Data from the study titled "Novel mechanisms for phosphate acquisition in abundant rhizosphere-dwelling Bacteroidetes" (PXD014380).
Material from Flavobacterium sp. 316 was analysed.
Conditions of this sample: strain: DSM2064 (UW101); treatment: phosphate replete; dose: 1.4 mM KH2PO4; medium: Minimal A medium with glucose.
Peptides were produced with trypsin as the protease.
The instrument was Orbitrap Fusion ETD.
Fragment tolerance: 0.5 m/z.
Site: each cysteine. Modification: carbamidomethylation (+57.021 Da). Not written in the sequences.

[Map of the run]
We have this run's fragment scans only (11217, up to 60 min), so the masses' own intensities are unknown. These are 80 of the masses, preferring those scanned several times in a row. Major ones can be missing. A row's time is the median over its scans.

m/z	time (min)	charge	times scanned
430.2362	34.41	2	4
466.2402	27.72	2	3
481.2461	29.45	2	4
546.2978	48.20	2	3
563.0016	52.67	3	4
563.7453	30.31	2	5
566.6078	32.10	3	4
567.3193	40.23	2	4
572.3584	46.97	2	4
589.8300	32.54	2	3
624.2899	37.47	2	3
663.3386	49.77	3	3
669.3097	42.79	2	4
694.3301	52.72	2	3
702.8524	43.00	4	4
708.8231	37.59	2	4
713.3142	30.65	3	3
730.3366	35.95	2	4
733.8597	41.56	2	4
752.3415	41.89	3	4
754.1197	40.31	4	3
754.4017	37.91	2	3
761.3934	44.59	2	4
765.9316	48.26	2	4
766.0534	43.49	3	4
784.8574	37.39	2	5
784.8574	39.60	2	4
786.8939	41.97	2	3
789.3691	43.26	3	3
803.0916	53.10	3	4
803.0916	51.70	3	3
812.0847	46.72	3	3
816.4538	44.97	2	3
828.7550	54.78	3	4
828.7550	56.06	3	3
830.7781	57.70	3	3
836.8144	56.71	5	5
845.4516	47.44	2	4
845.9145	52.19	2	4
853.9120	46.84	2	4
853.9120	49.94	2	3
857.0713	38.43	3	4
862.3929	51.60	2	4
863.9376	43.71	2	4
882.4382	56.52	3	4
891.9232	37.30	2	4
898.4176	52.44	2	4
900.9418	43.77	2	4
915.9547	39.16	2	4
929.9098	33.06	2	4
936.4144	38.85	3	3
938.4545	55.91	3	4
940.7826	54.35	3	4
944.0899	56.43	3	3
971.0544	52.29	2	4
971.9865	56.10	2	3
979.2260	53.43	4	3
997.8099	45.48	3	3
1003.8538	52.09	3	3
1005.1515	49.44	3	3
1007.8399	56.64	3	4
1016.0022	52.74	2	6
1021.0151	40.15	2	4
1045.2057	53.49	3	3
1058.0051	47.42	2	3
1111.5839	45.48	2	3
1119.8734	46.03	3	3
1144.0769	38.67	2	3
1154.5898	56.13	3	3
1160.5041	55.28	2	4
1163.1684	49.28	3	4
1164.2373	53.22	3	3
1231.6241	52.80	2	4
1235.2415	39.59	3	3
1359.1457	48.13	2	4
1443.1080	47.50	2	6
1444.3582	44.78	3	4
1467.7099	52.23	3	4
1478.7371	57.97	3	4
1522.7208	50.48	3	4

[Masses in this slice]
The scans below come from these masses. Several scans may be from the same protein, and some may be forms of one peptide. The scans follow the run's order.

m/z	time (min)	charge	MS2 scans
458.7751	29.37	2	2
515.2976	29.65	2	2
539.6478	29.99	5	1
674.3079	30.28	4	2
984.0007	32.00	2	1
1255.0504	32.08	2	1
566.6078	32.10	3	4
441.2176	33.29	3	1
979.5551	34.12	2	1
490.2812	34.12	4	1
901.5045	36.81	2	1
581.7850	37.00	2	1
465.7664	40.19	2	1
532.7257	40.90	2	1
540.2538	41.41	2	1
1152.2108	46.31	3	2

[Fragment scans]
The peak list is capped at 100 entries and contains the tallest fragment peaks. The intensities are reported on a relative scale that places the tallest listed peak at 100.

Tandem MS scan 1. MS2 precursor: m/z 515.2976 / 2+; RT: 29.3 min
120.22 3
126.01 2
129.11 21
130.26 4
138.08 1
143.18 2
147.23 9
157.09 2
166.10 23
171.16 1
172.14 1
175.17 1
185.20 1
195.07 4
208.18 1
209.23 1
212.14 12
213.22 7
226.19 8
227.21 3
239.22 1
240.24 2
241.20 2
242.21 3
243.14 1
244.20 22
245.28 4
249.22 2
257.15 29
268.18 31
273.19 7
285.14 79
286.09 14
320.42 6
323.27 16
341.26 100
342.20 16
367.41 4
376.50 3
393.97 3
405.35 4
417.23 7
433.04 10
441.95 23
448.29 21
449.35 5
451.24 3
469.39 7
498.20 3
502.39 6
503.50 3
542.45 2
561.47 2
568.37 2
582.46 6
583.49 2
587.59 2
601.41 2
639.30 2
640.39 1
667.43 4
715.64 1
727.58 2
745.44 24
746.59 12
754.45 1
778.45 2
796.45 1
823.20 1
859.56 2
Ranked matches:
1) FHYLKPPK 99%
Protein: Pectate lyase (SAMN02927916_1365, A0ABY0LHB7, Flavobacterium anhuiense)
Annotation:
ion	m/z
y1-H2O	129.11
y1	147.23
y2-H2O	226.19
y2	244.20
a2	257.15
b2	285.14
y3-H2O	323.27
y3	341.26
y7(2+)	441.95
b3	448.29
b3 isotope	449.35
y4	469.39
b4	561.47
y5	582.46
y5 isotope	583.49
y6	745.44
y6 isotope	746.59

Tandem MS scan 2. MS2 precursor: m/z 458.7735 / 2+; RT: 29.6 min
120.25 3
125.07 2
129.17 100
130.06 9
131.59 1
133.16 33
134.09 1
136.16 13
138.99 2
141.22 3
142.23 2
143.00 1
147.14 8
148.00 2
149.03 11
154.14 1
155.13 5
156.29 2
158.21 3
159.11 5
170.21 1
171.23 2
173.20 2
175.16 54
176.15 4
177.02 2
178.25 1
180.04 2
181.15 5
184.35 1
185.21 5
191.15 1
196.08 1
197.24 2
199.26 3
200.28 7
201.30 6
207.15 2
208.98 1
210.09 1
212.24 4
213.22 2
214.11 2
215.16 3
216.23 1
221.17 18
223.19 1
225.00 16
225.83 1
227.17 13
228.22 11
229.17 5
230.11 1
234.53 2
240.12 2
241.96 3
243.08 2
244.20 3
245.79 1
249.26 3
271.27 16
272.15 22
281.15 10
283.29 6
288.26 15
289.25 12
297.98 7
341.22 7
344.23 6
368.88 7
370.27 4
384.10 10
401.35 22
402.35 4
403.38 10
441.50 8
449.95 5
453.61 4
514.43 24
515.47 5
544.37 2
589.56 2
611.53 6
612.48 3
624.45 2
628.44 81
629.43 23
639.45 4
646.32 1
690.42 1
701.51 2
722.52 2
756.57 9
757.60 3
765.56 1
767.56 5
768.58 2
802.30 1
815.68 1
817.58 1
Ranked matches:
1) CKNIIIR 99%
Protein: Pectate lyase (SAMN02927916_1365, A0ABY0LHB7, Flavobacterium anhuiense)
Annotation:
ion	m/z
a1	133.16
y1-NH3	158.21
y1	175.16
y2-NH3 or b2-H2O	271.27
b2-NH3	272.15
y2	288.26
y3	401.35
y3 isotope	402.35
b3	403.38
y4	514.43
y4 isotope	515.47
y5	628.44
b5	629.43
y6	756.57
y6 isotope	757.60

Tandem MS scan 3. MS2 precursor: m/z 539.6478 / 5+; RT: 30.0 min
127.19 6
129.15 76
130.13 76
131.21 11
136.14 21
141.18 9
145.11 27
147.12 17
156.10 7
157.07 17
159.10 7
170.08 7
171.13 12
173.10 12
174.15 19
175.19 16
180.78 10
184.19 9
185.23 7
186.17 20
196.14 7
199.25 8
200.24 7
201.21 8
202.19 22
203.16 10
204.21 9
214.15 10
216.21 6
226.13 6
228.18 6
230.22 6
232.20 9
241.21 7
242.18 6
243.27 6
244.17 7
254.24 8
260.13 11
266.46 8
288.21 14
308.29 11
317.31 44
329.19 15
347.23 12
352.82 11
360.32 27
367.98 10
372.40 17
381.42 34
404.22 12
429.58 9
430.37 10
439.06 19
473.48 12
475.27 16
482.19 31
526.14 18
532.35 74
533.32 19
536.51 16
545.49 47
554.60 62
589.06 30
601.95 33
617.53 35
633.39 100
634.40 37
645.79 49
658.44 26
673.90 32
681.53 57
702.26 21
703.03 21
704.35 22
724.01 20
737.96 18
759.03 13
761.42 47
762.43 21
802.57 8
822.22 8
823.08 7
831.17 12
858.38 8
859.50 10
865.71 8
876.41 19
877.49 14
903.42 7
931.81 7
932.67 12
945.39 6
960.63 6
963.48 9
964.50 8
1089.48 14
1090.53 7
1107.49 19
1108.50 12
Ranked matches:
1) AGGSGGSDDHRYSNLIGSSDGATGDRGK 99%
Protein: Pectate lyase (SAMN02927916_1365, A0ABY0LHB7, Flavobacterium anhuiense)
Annotation:
ion	m/z
b2	129.15
immonium Y	136.14
y1	147.12
y3(2+)	180.78
b3	186.17
y2	204.21
y6(2+)	317.31
y7(2+) or b9(2+)	352.82
y3	360.32
y8(2+)	381.42
y4	475.27
y10(2+)	482.19
y5	532.35
y5 isotope	533.32
y12(2+)	554.60
y6	633.39
y6 isotope	634.40
b14(2+)	681.53
y20(3+)	703.03
b9 or y7	704.35
b15(2+)	737.96
y8	761.42
y8 isotope	762.43
y9	876.41
y10	963.48
y12	1107.49
y12 isotope	1108.50

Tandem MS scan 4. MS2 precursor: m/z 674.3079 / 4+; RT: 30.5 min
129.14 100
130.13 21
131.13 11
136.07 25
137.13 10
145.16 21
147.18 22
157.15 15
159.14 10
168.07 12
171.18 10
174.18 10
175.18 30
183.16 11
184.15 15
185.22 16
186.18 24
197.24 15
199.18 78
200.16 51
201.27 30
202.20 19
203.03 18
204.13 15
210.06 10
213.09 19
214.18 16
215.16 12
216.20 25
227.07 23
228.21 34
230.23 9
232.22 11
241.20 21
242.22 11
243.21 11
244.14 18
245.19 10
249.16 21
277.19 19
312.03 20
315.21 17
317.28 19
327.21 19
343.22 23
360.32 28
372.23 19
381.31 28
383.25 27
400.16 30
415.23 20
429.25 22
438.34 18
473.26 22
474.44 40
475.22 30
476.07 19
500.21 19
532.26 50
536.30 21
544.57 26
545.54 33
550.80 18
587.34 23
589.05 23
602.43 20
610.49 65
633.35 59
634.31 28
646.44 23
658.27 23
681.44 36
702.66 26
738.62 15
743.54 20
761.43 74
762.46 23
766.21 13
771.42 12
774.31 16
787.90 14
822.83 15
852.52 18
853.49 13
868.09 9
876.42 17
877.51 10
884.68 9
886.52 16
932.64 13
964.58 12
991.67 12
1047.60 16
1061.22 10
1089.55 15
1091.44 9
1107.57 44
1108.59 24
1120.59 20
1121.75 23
The same neutral mass as scan 3, at another charge. Shared peaks include that scan's y1, y2, y3, y5, y6, y8, y9 and y12.
Ranked matches:
1) AGGSGGSDDHRYSNLIGSSDGATGDRGK 99%
Protein: Pectate lyase (SAMN02927916_1365, A0ABY0LHB7, Flavobacterium anhuiense)
Annotation:
ion	m/z
b2	129.14
immonium Y	136.07
y1	147.18
b3 or y2-H2O	186.18
y2	204.13
y3-NH3	343.22
y3	360.32
y5	532.26
y6	633.35
y6 isotope	634.31
b14(2+)	681.44
y8	761.43
y8 isotope	762.46
b17(2+)	822.83
y9	876.42
y9 isotope	877.51
y12-H2O	1089.55
y12	1107.57
y12 isotope	1108.59

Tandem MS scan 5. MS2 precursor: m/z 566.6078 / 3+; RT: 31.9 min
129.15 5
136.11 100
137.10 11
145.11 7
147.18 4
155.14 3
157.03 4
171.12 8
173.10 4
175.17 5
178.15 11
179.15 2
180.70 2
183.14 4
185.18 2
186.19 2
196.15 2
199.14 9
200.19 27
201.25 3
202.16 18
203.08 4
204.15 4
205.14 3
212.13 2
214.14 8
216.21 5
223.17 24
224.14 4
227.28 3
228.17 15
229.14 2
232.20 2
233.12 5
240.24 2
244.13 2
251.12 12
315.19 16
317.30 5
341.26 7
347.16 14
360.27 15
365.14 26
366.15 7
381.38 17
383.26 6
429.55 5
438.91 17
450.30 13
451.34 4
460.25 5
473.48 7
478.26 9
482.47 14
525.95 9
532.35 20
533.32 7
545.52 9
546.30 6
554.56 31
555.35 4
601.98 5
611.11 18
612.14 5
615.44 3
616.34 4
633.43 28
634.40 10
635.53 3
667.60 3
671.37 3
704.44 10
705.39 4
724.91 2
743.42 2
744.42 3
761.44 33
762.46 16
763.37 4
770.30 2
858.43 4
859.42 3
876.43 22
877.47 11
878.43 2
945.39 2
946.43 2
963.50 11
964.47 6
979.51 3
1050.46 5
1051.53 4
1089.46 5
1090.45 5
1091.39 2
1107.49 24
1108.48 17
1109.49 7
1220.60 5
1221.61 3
Compared with scan 4, this peptide measures about 996.40 Da lighter. The peaks in common include scan 4's y1, y3, y5, y6, y8, y9 and y12.
Ranked matches:
1) YSNLIGSSDGATGDRGK 99%
Protein: Pectate lyase (SAMN02927916_1365, A0ABY0LHB7, Flavobacterium anhuiense)
Annotation:
ion	m/z
y1-H2O	129.15
immonium Y	136.11
y1	147.18
a2	223.17
b2-H2O	233.12
b2	251.12
b3-H2O	347.16
y3	360.27
b3	365.14
b3 isotope	366.15
y8(2+)	381.38
y9(2+)	438.91
a4	450.30
b4	478.26
y10(2+)	482.47
y11(2+)	525.95
y5	532.35
y12-H2O(2+)	545.52
y12(2+)	554.56
y13(2+)	611.11
y6-H2O	615.44
y6-NH3	616.34
y6	633.43
y6 isotope	634.40
y7	704.44
y7 isotope	705.39
y8-H2O	743.42
y8-NH3	744.42
y8	761.44
y8 isotope	762.46
y9-H2O	858.43
y9	876.43
y9 isotope	877.47
y10	963.50
y10 isotope	964.47
y11	1050.46
y12	1107.49
y12 isotope	1108.48
y13	1220.60
y13 isotope	1221.61

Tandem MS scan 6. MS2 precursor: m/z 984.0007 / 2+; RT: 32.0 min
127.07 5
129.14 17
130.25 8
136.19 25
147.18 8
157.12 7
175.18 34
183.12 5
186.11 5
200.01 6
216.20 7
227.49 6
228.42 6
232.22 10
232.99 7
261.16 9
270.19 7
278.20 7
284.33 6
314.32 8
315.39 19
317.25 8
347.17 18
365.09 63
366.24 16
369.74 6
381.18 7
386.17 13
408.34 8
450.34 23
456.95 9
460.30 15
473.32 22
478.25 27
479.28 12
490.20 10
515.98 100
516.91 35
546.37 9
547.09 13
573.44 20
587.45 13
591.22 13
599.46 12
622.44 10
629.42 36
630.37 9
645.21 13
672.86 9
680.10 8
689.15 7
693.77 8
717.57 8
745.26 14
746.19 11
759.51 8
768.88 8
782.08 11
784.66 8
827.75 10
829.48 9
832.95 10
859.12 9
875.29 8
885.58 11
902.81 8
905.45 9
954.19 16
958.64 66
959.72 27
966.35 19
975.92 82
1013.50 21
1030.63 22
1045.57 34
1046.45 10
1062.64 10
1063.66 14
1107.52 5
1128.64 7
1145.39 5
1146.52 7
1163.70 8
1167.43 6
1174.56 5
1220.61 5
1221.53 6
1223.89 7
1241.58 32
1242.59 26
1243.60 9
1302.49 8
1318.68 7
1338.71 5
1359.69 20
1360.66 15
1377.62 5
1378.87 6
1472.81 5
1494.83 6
Against scan 5, this peptide measures about 269.19 Da heavier. The peaks in common include that scan's b3 and b4. Moved by the same mass, divided by the ion's charge: that scan's y3 to 629.42 (y5 here), y8 to 1030.63 (y10 here), y8(2+) to 515.98 (y10(2+) here).
Ranked matches:
1) YSNLIGSSDGATGDRGKLR 99%
Protein: Pectate lyase (SAMN02927916_1365, A0ABY0LHB7, Flavobacterium anhuiense)
Annotation:
ion	m/z
y1-H2O	157.12
y1	175.18
y2-H2O	270.19
b3-H2O	347.17
b3	365.09
b3 isotope	366.24
a4	450.34
b4-H2O	460.30
y4	473.32
b4	478.25
y10(2+)	515.98
y11(2+) or b5-H2O	573.44
b5	591.22
y5	629.42
y17(2+)	859.12
y8-NH3	885.58
precursor-NH3(2+)	975.92
y10	1030.63
y11-NH3	1128.64
b14	1338.71
y14-NH3	1359.69
y14-NH3 isotope	1360.66
y15-NH3	1472.81
b15	1494.83

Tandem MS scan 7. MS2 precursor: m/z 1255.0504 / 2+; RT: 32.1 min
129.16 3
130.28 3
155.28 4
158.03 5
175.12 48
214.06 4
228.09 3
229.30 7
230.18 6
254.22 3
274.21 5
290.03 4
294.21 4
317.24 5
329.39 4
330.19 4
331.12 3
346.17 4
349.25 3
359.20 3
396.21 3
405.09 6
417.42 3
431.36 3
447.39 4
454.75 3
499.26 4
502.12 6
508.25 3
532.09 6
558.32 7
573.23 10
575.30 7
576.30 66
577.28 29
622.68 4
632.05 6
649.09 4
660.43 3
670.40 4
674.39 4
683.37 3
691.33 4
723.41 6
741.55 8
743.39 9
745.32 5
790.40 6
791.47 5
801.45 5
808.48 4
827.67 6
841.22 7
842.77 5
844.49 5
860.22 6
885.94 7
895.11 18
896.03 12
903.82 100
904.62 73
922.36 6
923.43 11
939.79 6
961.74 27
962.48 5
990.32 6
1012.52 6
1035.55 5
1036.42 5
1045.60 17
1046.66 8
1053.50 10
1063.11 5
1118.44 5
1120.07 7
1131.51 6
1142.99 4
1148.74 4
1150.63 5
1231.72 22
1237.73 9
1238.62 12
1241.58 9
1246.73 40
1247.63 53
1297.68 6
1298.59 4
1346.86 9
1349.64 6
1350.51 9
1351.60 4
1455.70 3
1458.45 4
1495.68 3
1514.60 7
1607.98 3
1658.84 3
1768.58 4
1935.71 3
Compared with scan 4, the neutral mass is about 185.12 Da lighter. Recurring here: that scan's b2. Shifted by that mass: that scan's y3 to 175.12 (y1 here), y8 to 576.30 (y6 here), y9 to 691.33 (y7 here), y12 to 922.36 (y10 here).
Ranked matches:
1) AGGSGGSDDHRYSNLIGSSDGATGDR 99%
Protein: Pectate lyase (SAMN02927916_1365, A0ABY0LHB7, Flavobacterium anhuiense)
Annotation:
ion	m/z
b2	129.16
y1	175.12
y2	290.03
a6	359.20
y6-H2O	558.32
y6	576.30
y6 isotope	577.28
y7	691.33
b10	841.22
y17(2+)	903.82
y10	922.36
y11	1035.55
y12-NH3	1131.51
y12	1148.74
b13	1247.63
y14	1349.64
y15-NH3	1495.68

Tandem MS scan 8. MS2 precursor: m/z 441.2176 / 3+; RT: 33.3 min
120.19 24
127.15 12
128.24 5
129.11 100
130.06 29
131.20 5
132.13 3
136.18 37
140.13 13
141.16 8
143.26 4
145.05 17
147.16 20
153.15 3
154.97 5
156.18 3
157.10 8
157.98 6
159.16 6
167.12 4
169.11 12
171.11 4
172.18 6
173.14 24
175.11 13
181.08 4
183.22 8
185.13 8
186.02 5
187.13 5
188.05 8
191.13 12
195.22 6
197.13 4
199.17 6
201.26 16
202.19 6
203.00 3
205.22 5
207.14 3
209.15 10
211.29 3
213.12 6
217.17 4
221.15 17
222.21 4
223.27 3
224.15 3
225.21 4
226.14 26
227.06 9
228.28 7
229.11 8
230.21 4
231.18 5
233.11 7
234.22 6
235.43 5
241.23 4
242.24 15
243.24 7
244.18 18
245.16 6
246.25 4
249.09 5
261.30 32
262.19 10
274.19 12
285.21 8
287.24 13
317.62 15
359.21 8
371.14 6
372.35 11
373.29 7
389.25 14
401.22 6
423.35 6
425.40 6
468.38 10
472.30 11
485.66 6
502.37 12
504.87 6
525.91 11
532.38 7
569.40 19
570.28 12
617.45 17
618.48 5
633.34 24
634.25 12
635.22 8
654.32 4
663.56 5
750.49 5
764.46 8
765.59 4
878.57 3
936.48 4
Ranked matches:
1) DGVDGNFDIKNK 99%
Protein: Pectate lyase (SAMN02927916_1365, A0ABY0LHB7, Flavobacterium anhuiense)
Annotation:
ion	m/z
immonium F	120.19
y1-H2O	129.11
a2	145.05
y1	147.16
b2	173.14
a3 or y2-NH3	244.18
y2	261.30
a4	359.21
y3	389.25
y8(2+)	468.38
y4	502.37
y9(2+)	525.91
y5	617.45
y5 isotope	618.48
y6	764.46
y6 isotope	765.59
y7	878.57

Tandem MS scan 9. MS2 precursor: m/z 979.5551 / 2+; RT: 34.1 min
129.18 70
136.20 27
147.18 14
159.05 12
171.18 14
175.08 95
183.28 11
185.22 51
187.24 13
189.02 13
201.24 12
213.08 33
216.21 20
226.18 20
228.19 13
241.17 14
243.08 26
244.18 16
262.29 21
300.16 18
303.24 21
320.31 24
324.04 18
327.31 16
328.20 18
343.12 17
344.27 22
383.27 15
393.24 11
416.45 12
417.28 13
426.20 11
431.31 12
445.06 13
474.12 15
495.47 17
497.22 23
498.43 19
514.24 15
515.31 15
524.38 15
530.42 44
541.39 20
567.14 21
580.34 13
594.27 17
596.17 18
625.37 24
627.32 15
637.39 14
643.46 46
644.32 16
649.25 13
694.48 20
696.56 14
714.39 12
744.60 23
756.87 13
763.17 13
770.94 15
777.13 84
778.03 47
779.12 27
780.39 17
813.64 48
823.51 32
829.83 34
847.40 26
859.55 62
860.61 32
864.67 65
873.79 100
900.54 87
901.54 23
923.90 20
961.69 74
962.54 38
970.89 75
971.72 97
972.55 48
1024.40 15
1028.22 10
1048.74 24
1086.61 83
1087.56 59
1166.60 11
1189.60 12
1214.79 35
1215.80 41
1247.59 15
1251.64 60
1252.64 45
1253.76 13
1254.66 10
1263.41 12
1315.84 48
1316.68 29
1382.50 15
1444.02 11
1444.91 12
Ranked matches:
1) LVSTNQTKDASGIINIKR 99%
Protein: Pectate lyase (SAMN02927916_1365, A0ABY0LHB7, Flavobacterium anhuiense)
Annotation:
ion	m/z
y1	175.08
a2	185.22
b3	300.16
y2	303.24
b4-H2O	383.27
y3	416.45
b5	515.31
y4	530.42
b6-H2O	625.37
y5 or b6	643.46
b7	744.60
y7	813.64
y16(2+)	873.79
y8	900.54
y8 isotope	901.54
precursor-H2O(2+)	970.89
y9	971.72
y9 isotope	972.55
y10	1086.61
y10 isotope	1087.56
y11	1214.79
y12	1315.84
y12 isotope	1316.68
y13	1444.02
y13 isotope	1444.91

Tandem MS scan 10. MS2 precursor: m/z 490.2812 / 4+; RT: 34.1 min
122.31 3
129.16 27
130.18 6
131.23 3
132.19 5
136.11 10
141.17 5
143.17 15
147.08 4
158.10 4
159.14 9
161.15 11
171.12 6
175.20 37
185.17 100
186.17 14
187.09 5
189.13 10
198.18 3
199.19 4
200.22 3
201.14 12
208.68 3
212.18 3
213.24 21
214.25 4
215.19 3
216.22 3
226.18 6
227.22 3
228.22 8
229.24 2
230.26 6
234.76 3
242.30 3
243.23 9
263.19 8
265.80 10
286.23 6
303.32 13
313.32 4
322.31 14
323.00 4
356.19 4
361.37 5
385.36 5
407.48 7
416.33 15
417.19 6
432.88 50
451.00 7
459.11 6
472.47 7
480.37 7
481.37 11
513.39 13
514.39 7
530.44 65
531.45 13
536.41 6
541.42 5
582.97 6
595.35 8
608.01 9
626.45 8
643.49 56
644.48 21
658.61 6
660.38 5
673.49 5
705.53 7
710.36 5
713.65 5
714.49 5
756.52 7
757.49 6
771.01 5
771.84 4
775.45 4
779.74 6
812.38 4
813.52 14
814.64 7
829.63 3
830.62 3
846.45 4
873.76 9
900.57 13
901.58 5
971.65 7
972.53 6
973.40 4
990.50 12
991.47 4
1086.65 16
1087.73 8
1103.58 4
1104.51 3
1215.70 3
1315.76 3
The same neutral mass as scan 9, at another charge and at about the same time. Shared peaks include that scan's y2, y3, y4, y7, y8, y9, y10 and y16(2+).
Ranked matches:
1) LVSTNQTKDASGIINIKR 99%
Protein: Pectate lyase (SAMN02927916_1365, A0ABY0LHB7, Flavobacterium anhuiense)
Annotation:
ion	m/z
y1	175.20
a2	185.17
b4(2+)	201.14
b2	213.24
y4(2+)	265.80
y2-NH3	286.23
y2	303.32
y5(2+) or b6(2+)	322.31
y3	416.33
y4-NH3	513.39
y4	530.44
y4 isotope	531.45
y11(2+)	608.01
y5	643.49
y5 isotope	644.48
y6	756.52
y7	813.52
y7 isotope	814.64
y16(2+)	873.76
y8	900.57
y8 isotope	901.58
y9	971.65
y10	1086.65
y10 isotope	1087.73

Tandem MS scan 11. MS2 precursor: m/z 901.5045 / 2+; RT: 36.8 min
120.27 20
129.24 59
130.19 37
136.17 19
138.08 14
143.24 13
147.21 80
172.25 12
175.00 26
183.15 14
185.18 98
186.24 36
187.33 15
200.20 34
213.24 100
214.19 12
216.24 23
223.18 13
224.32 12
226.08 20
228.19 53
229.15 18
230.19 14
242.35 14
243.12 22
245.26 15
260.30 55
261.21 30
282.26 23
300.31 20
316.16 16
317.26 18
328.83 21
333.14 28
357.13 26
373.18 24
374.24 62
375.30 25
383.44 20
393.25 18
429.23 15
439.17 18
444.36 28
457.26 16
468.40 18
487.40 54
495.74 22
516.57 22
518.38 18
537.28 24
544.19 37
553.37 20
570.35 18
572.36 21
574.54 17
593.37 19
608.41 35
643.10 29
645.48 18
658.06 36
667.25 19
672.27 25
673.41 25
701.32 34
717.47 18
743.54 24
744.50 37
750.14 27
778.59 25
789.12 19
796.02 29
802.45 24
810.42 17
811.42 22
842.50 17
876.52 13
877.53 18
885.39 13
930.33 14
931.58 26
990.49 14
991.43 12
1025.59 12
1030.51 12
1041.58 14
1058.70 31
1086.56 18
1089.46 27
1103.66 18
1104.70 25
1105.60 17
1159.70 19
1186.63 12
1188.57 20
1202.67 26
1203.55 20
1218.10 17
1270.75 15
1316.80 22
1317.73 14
Against scan 9, the neutral mass is about 156.10 Da lighter. Recurring here: that scan's b3. Moved by the same mass: scan 9's y2 to 147.21 (y1 here), y3 to 260.30 (y2 here), y4 to 374.24 (y3 here), y11 to 1058.70 (y10 here), y12 to 1159.70 (y11 here).
Ranked matches:
1) LVSTNQTKDASGIINIK 99%
Protein: Pectate lyase (SAMN02927916_1365, A0ABY0LHB7, Flavobacterium anhuiense)
Annotation:
ion	m/z
y1-H2O	129.24
y1	147.21
a2	185.18
b2	213.24
y2	260.30
b3-H2O	282.26
b3	300.31
y3	374.24
y4	487.40
y13(2+)	701.32
y7 or b7	744.50
b10-NH3	1041.58
y10	1058.70
y11	1159.70
b12	1202.67
b12 isotope	1203.55
y12-NH3	1270.75

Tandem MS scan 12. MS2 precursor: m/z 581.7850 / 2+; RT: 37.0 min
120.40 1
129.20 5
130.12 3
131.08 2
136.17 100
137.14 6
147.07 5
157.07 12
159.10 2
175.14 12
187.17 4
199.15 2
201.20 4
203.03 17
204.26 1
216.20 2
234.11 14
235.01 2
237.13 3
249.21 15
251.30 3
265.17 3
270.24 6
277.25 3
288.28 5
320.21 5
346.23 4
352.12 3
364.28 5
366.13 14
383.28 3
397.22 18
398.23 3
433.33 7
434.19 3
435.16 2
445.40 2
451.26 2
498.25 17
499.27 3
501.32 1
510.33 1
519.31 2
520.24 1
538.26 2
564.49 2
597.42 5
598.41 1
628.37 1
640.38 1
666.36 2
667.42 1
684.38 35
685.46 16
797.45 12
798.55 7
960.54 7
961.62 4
Ranked matches:
1) SDYISVTYSK 99%
Protein: Pectate lyase (SAMN02927916_1365, A0ABY0LHB7, Flavobacterium anhuiense)
Annotation:
ion	m/z
y1-H2O	129.20
immonium Y	136.17
y1	147.07
a2	175.14
b2	203.03
y2	234.11
b3	366.13
y3	397.22
y3 isotope	398.23
a4	451.26
y4	498.25
y4 isotope	499.27
y5	597.42
y5 isotope	598.41
y6-H2O	666.36
y6	684.38
y6 isotope	685.46
y7	797.45
y7 isotope	798.55
y8	960.54
y8 isotope	961.62

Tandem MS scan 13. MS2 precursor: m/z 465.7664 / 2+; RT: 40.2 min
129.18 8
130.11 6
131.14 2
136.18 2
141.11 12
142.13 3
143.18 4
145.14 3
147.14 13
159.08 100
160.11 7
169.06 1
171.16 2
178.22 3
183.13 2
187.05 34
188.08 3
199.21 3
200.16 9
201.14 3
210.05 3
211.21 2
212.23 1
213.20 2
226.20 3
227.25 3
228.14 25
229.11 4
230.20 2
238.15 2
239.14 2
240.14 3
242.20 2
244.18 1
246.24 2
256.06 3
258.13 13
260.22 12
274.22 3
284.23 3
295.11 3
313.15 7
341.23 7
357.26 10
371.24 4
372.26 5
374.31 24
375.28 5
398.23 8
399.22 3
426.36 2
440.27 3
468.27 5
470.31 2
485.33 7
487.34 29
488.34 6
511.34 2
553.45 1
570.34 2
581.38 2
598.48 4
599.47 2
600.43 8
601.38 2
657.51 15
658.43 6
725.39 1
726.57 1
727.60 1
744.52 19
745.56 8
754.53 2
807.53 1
Against scan 11, this peptide measures about 871.48 Da lighter. Recurring here: scan 11's y1, y2, y3 and y4.
Ranked matches:
1) DASGIINIK 99%
Protein: Pectate lyase (SAMN02927916_1365, A0ABY0LHB7, Flavobacterium anhuiense)
Annotation:
ion	m/z
y1-H2O	129.18
y1	147.14
a2	159.08
b2	187.05
y2-H2O	242.20
b3-H2O	256.06
y2	260.22
b3	274.22
b4-H2O	313.15
y3-NH3	357.26
y3	374.31
y3 isotope	375.28
y4-NH3	470.31
y4	487.34
y4 isotope	488.34
y5	600.43
y5 isotope	601.38
y6	657.51
y6 isotope	658.43
y7	744.52
y7 isotope	745.56

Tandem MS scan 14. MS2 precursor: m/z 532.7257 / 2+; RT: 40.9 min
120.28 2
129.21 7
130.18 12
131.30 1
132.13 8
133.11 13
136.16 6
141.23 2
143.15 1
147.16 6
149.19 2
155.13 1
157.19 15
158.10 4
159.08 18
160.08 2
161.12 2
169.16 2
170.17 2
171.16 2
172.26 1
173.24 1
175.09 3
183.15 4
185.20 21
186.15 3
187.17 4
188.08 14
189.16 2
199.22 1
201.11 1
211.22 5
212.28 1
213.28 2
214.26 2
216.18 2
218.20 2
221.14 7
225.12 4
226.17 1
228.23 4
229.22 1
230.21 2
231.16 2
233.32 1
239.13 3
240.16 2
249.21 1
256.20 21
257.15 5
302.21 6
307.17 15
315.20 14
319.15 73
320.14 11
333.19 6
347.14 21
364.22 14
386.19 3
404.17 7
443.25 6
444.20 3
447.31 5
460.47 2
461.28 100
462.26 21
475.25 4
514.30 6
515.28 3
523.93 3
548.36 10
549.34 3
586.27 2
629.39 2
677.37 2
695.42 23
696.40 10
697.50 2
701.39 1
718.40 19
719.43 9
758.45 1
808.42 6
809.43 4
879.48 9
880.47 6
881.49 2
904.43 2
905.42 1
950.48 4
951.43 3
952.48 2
Ranked matches:
1) CWWAPGCK 99%
Protein: Pectate lyase (SAMN02927916_1365, A0ABY0LHB7, Flavobacterium anhuiense)
Annotation:
ion	m/z
y1-H2O	129.21
y1-NH3	130.18
a1	133.11
y1	147.16
immonium W	159.08
y2	307.17
a2	319.15
b2	347.14
y3	364.22
y4-H2O	443.25
y4	461.28
y4 isotope	462.26
y5-H2O	514.30
y6	718.40
y6 isotope	719.43
y7	904.43
y7 isotope	905.42

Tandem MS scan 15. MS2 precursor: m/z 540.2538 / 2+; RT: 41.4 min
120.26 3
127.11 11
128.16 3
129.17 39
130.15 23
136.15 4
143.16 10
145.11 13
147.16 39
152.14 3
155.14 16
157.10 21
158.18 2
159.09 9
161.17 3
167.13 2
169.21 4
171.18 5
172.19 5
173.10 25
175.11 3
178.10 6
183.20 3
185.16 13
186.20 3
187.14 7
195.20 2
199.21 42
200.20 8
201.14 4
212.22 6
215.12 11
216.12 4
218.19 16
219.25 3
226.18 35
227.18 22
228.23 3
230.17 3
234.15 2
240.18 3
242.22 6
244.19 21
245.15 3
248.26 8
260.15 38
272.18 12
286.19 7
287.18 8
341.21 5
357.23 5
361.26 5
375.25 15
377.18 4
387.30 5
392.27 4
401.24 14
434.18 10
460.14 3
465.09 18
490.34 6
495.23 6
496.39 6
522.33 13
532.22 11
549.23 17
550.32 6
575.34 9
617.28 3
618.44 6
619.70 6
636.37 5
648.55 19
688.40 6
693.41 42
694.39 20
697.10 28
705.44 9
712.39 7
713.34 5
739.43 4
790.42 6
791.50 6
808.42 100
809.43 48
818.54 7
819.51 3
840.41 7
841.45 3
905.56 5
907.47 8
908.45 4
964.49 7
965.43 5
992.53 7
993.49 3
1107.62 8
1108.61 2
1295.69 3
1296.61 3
Compared with scan 8, the neutral mass is about 242.14 Da lighter. The peaks in common include scan 8's b2 and y1. Shifted by that mass: scan 8's y4 to 260.15 (y2 here), y5 to 375.25 (y3 here), y6 to 522.33 (y4 here), y7 to 636.37 (y5 here).
Ranked matches:
1) DGVDGNFDIK 99%
Protein: Pectate lyase (SAMN02927916_1365, A0ABY0LHB7, Flavobacterium anhuiense)
Annotation:
ion	m/z
immonium F	120.26
y1-H2O	129.17
a2	145.11
y1	147.16
b2-H2O	155.14
b2	173.10
y2-H2O	242.22
a3	244.19
y2	260.15
b3	272.18
y3-H2O	357.23
y3	375.25
b4	387.30
y4	522.33
y5-H2O	618.44
y5	636.37
y6	693.41
y6 isotope	694.39
b7	705.44
y7-H2O	790.42
y7	808.42
y7 isotope	809.43
y8	907.47
y8 isotope	908.45
y9	964.49
y9 isotope	965.43

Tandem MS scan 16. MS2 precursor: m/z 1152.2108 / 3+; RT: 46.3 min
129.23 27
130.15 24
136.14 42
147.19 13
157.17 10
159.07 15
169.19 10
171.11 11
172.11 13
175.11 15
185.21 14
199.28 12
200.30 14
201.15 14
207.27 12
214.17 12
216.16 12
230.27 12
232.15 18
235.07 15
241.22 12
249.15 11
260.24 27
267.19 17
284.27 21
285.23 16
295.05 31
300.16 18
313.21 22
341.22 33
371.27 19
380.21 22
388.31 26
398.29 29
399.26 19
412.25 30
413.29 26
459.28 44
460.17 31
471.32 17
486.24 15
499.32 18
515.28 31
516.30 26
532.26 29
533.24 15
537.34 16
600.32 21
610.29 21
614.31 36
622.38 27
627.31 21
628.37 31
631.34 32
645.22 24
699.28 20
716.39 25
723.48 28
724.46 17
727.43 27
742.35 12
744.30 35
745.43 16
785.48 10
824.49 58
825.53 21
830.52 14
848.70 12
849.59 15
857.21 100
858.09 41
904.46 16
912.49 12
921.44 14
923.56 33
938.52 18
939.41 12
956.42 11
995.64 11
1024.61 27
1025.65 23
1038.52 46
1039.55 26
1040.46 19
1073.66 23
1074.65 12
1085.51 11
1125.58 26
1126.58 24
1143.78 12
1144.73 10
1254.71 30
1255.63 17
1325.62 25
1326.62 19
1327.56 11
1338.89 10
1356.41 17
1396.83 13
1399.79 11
Ranked matches:
1) IGNCAEVPGWASQNGGTTGGGSAAETTVTTYAQLK 99%
Protein: a variant or close relative of Pectate lyase (SAMN02927916_1365, A0ABY0LHB7, Flavobacterium anhuiense)
Annotation:
ion	m/z
immonium Y	136.14
y1	147.19
immonium W	159.07
b2	171.11
y4(2+)	230.27
y2	260.24
b3-H2O	267.19
y3-NH3	371.27
y3	388.31
y4	459.28
y5	622.38
b6-H2O	627.31
b6	645.22
a7	716.39
y6	723.48
y6 isotope	724.46
b7	744.30
b7 isotope	745.43
y7	824.49
y7 isotope	825.53
y8	923.56
y9	1024.61
y10	1125.58
y11	1254.71
y11 isotope	1255.63
y12	1325.62
y12 isotope	1326.62
y28(2+)	1356.41
y13	1396.83

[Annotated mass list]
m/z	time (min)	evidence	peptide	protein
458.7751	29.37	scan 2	CKNIIIR	Pectate lyase (A0ABY0LHB7)
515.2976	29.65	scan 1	FHYLKPPK	Pectate lyase (A0ABY0LHB7)
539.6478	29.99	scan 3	AGGSGGSDDHRYSNLIGSSDGATGDRGK	Pectate lyase (A0ABY0LHB7)
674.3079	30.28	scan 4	AGGSGGSDDHRYSNLIGSSDGATGDRGK	Pectate lyase (A0ABY0LHB7)
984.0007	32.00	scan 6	YSNLIGSSDGATGDRGKLR	Pectate lyase (A0ABY0LHB7)
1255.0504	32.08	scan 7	AGGSGGSDDHRYSNLIGSSDGATGDR	Pectate lyase (A0ABY0LHB7)
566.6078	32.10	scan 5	YSNLIGSSDGATGDRGK	Pectate lyase (A0ABY0LHB7)
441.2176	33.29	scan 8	DGVDGNFDIKNK	Pectate lyase (A0ABY0LHB7)
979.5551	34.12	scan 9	LVSTNQTKDASGIINIKR	Pectate lyase (A0ABY0LHB7)
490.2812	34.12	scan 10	LVSTNQTKDASGIINIKR	Pectate lyase (A0ABY0LHB7)
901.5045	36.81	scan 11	LVSTNQTKDASGIINIK	Pectate lyase (A0ABY0LHB7)
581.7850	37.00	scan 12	SDYISVTYSK	Pectate lyase (A0ABY0LHB7)
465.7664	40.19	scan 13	DASGIINIK	Pectate lyase (A0ABY0LHB7)
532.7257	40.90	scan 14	CWWAPGCK	Pectate lyase (A0ABY0LHB7)
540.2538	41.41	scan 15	DGVDGNFDIK	Pectate lyase (A0ABY0LHB7)
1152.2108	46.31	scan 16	IGNCAEVPGWASQNGGTTGGGSAAETTVTTYAQLK	a variant or close relative of Pectate lyase (A0ABY0LHB7)

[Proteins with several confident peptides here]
- Scans 1, 2, 3, 4, 5, 6, 7, 8, 9, 10, 11, 12, 13, 14, 15 and 16: 14 peptides of Pectate lyase (SAMN02927916_1365, A0ABY0LHB7, Flavobacterium anhuiense) or of its close relatives.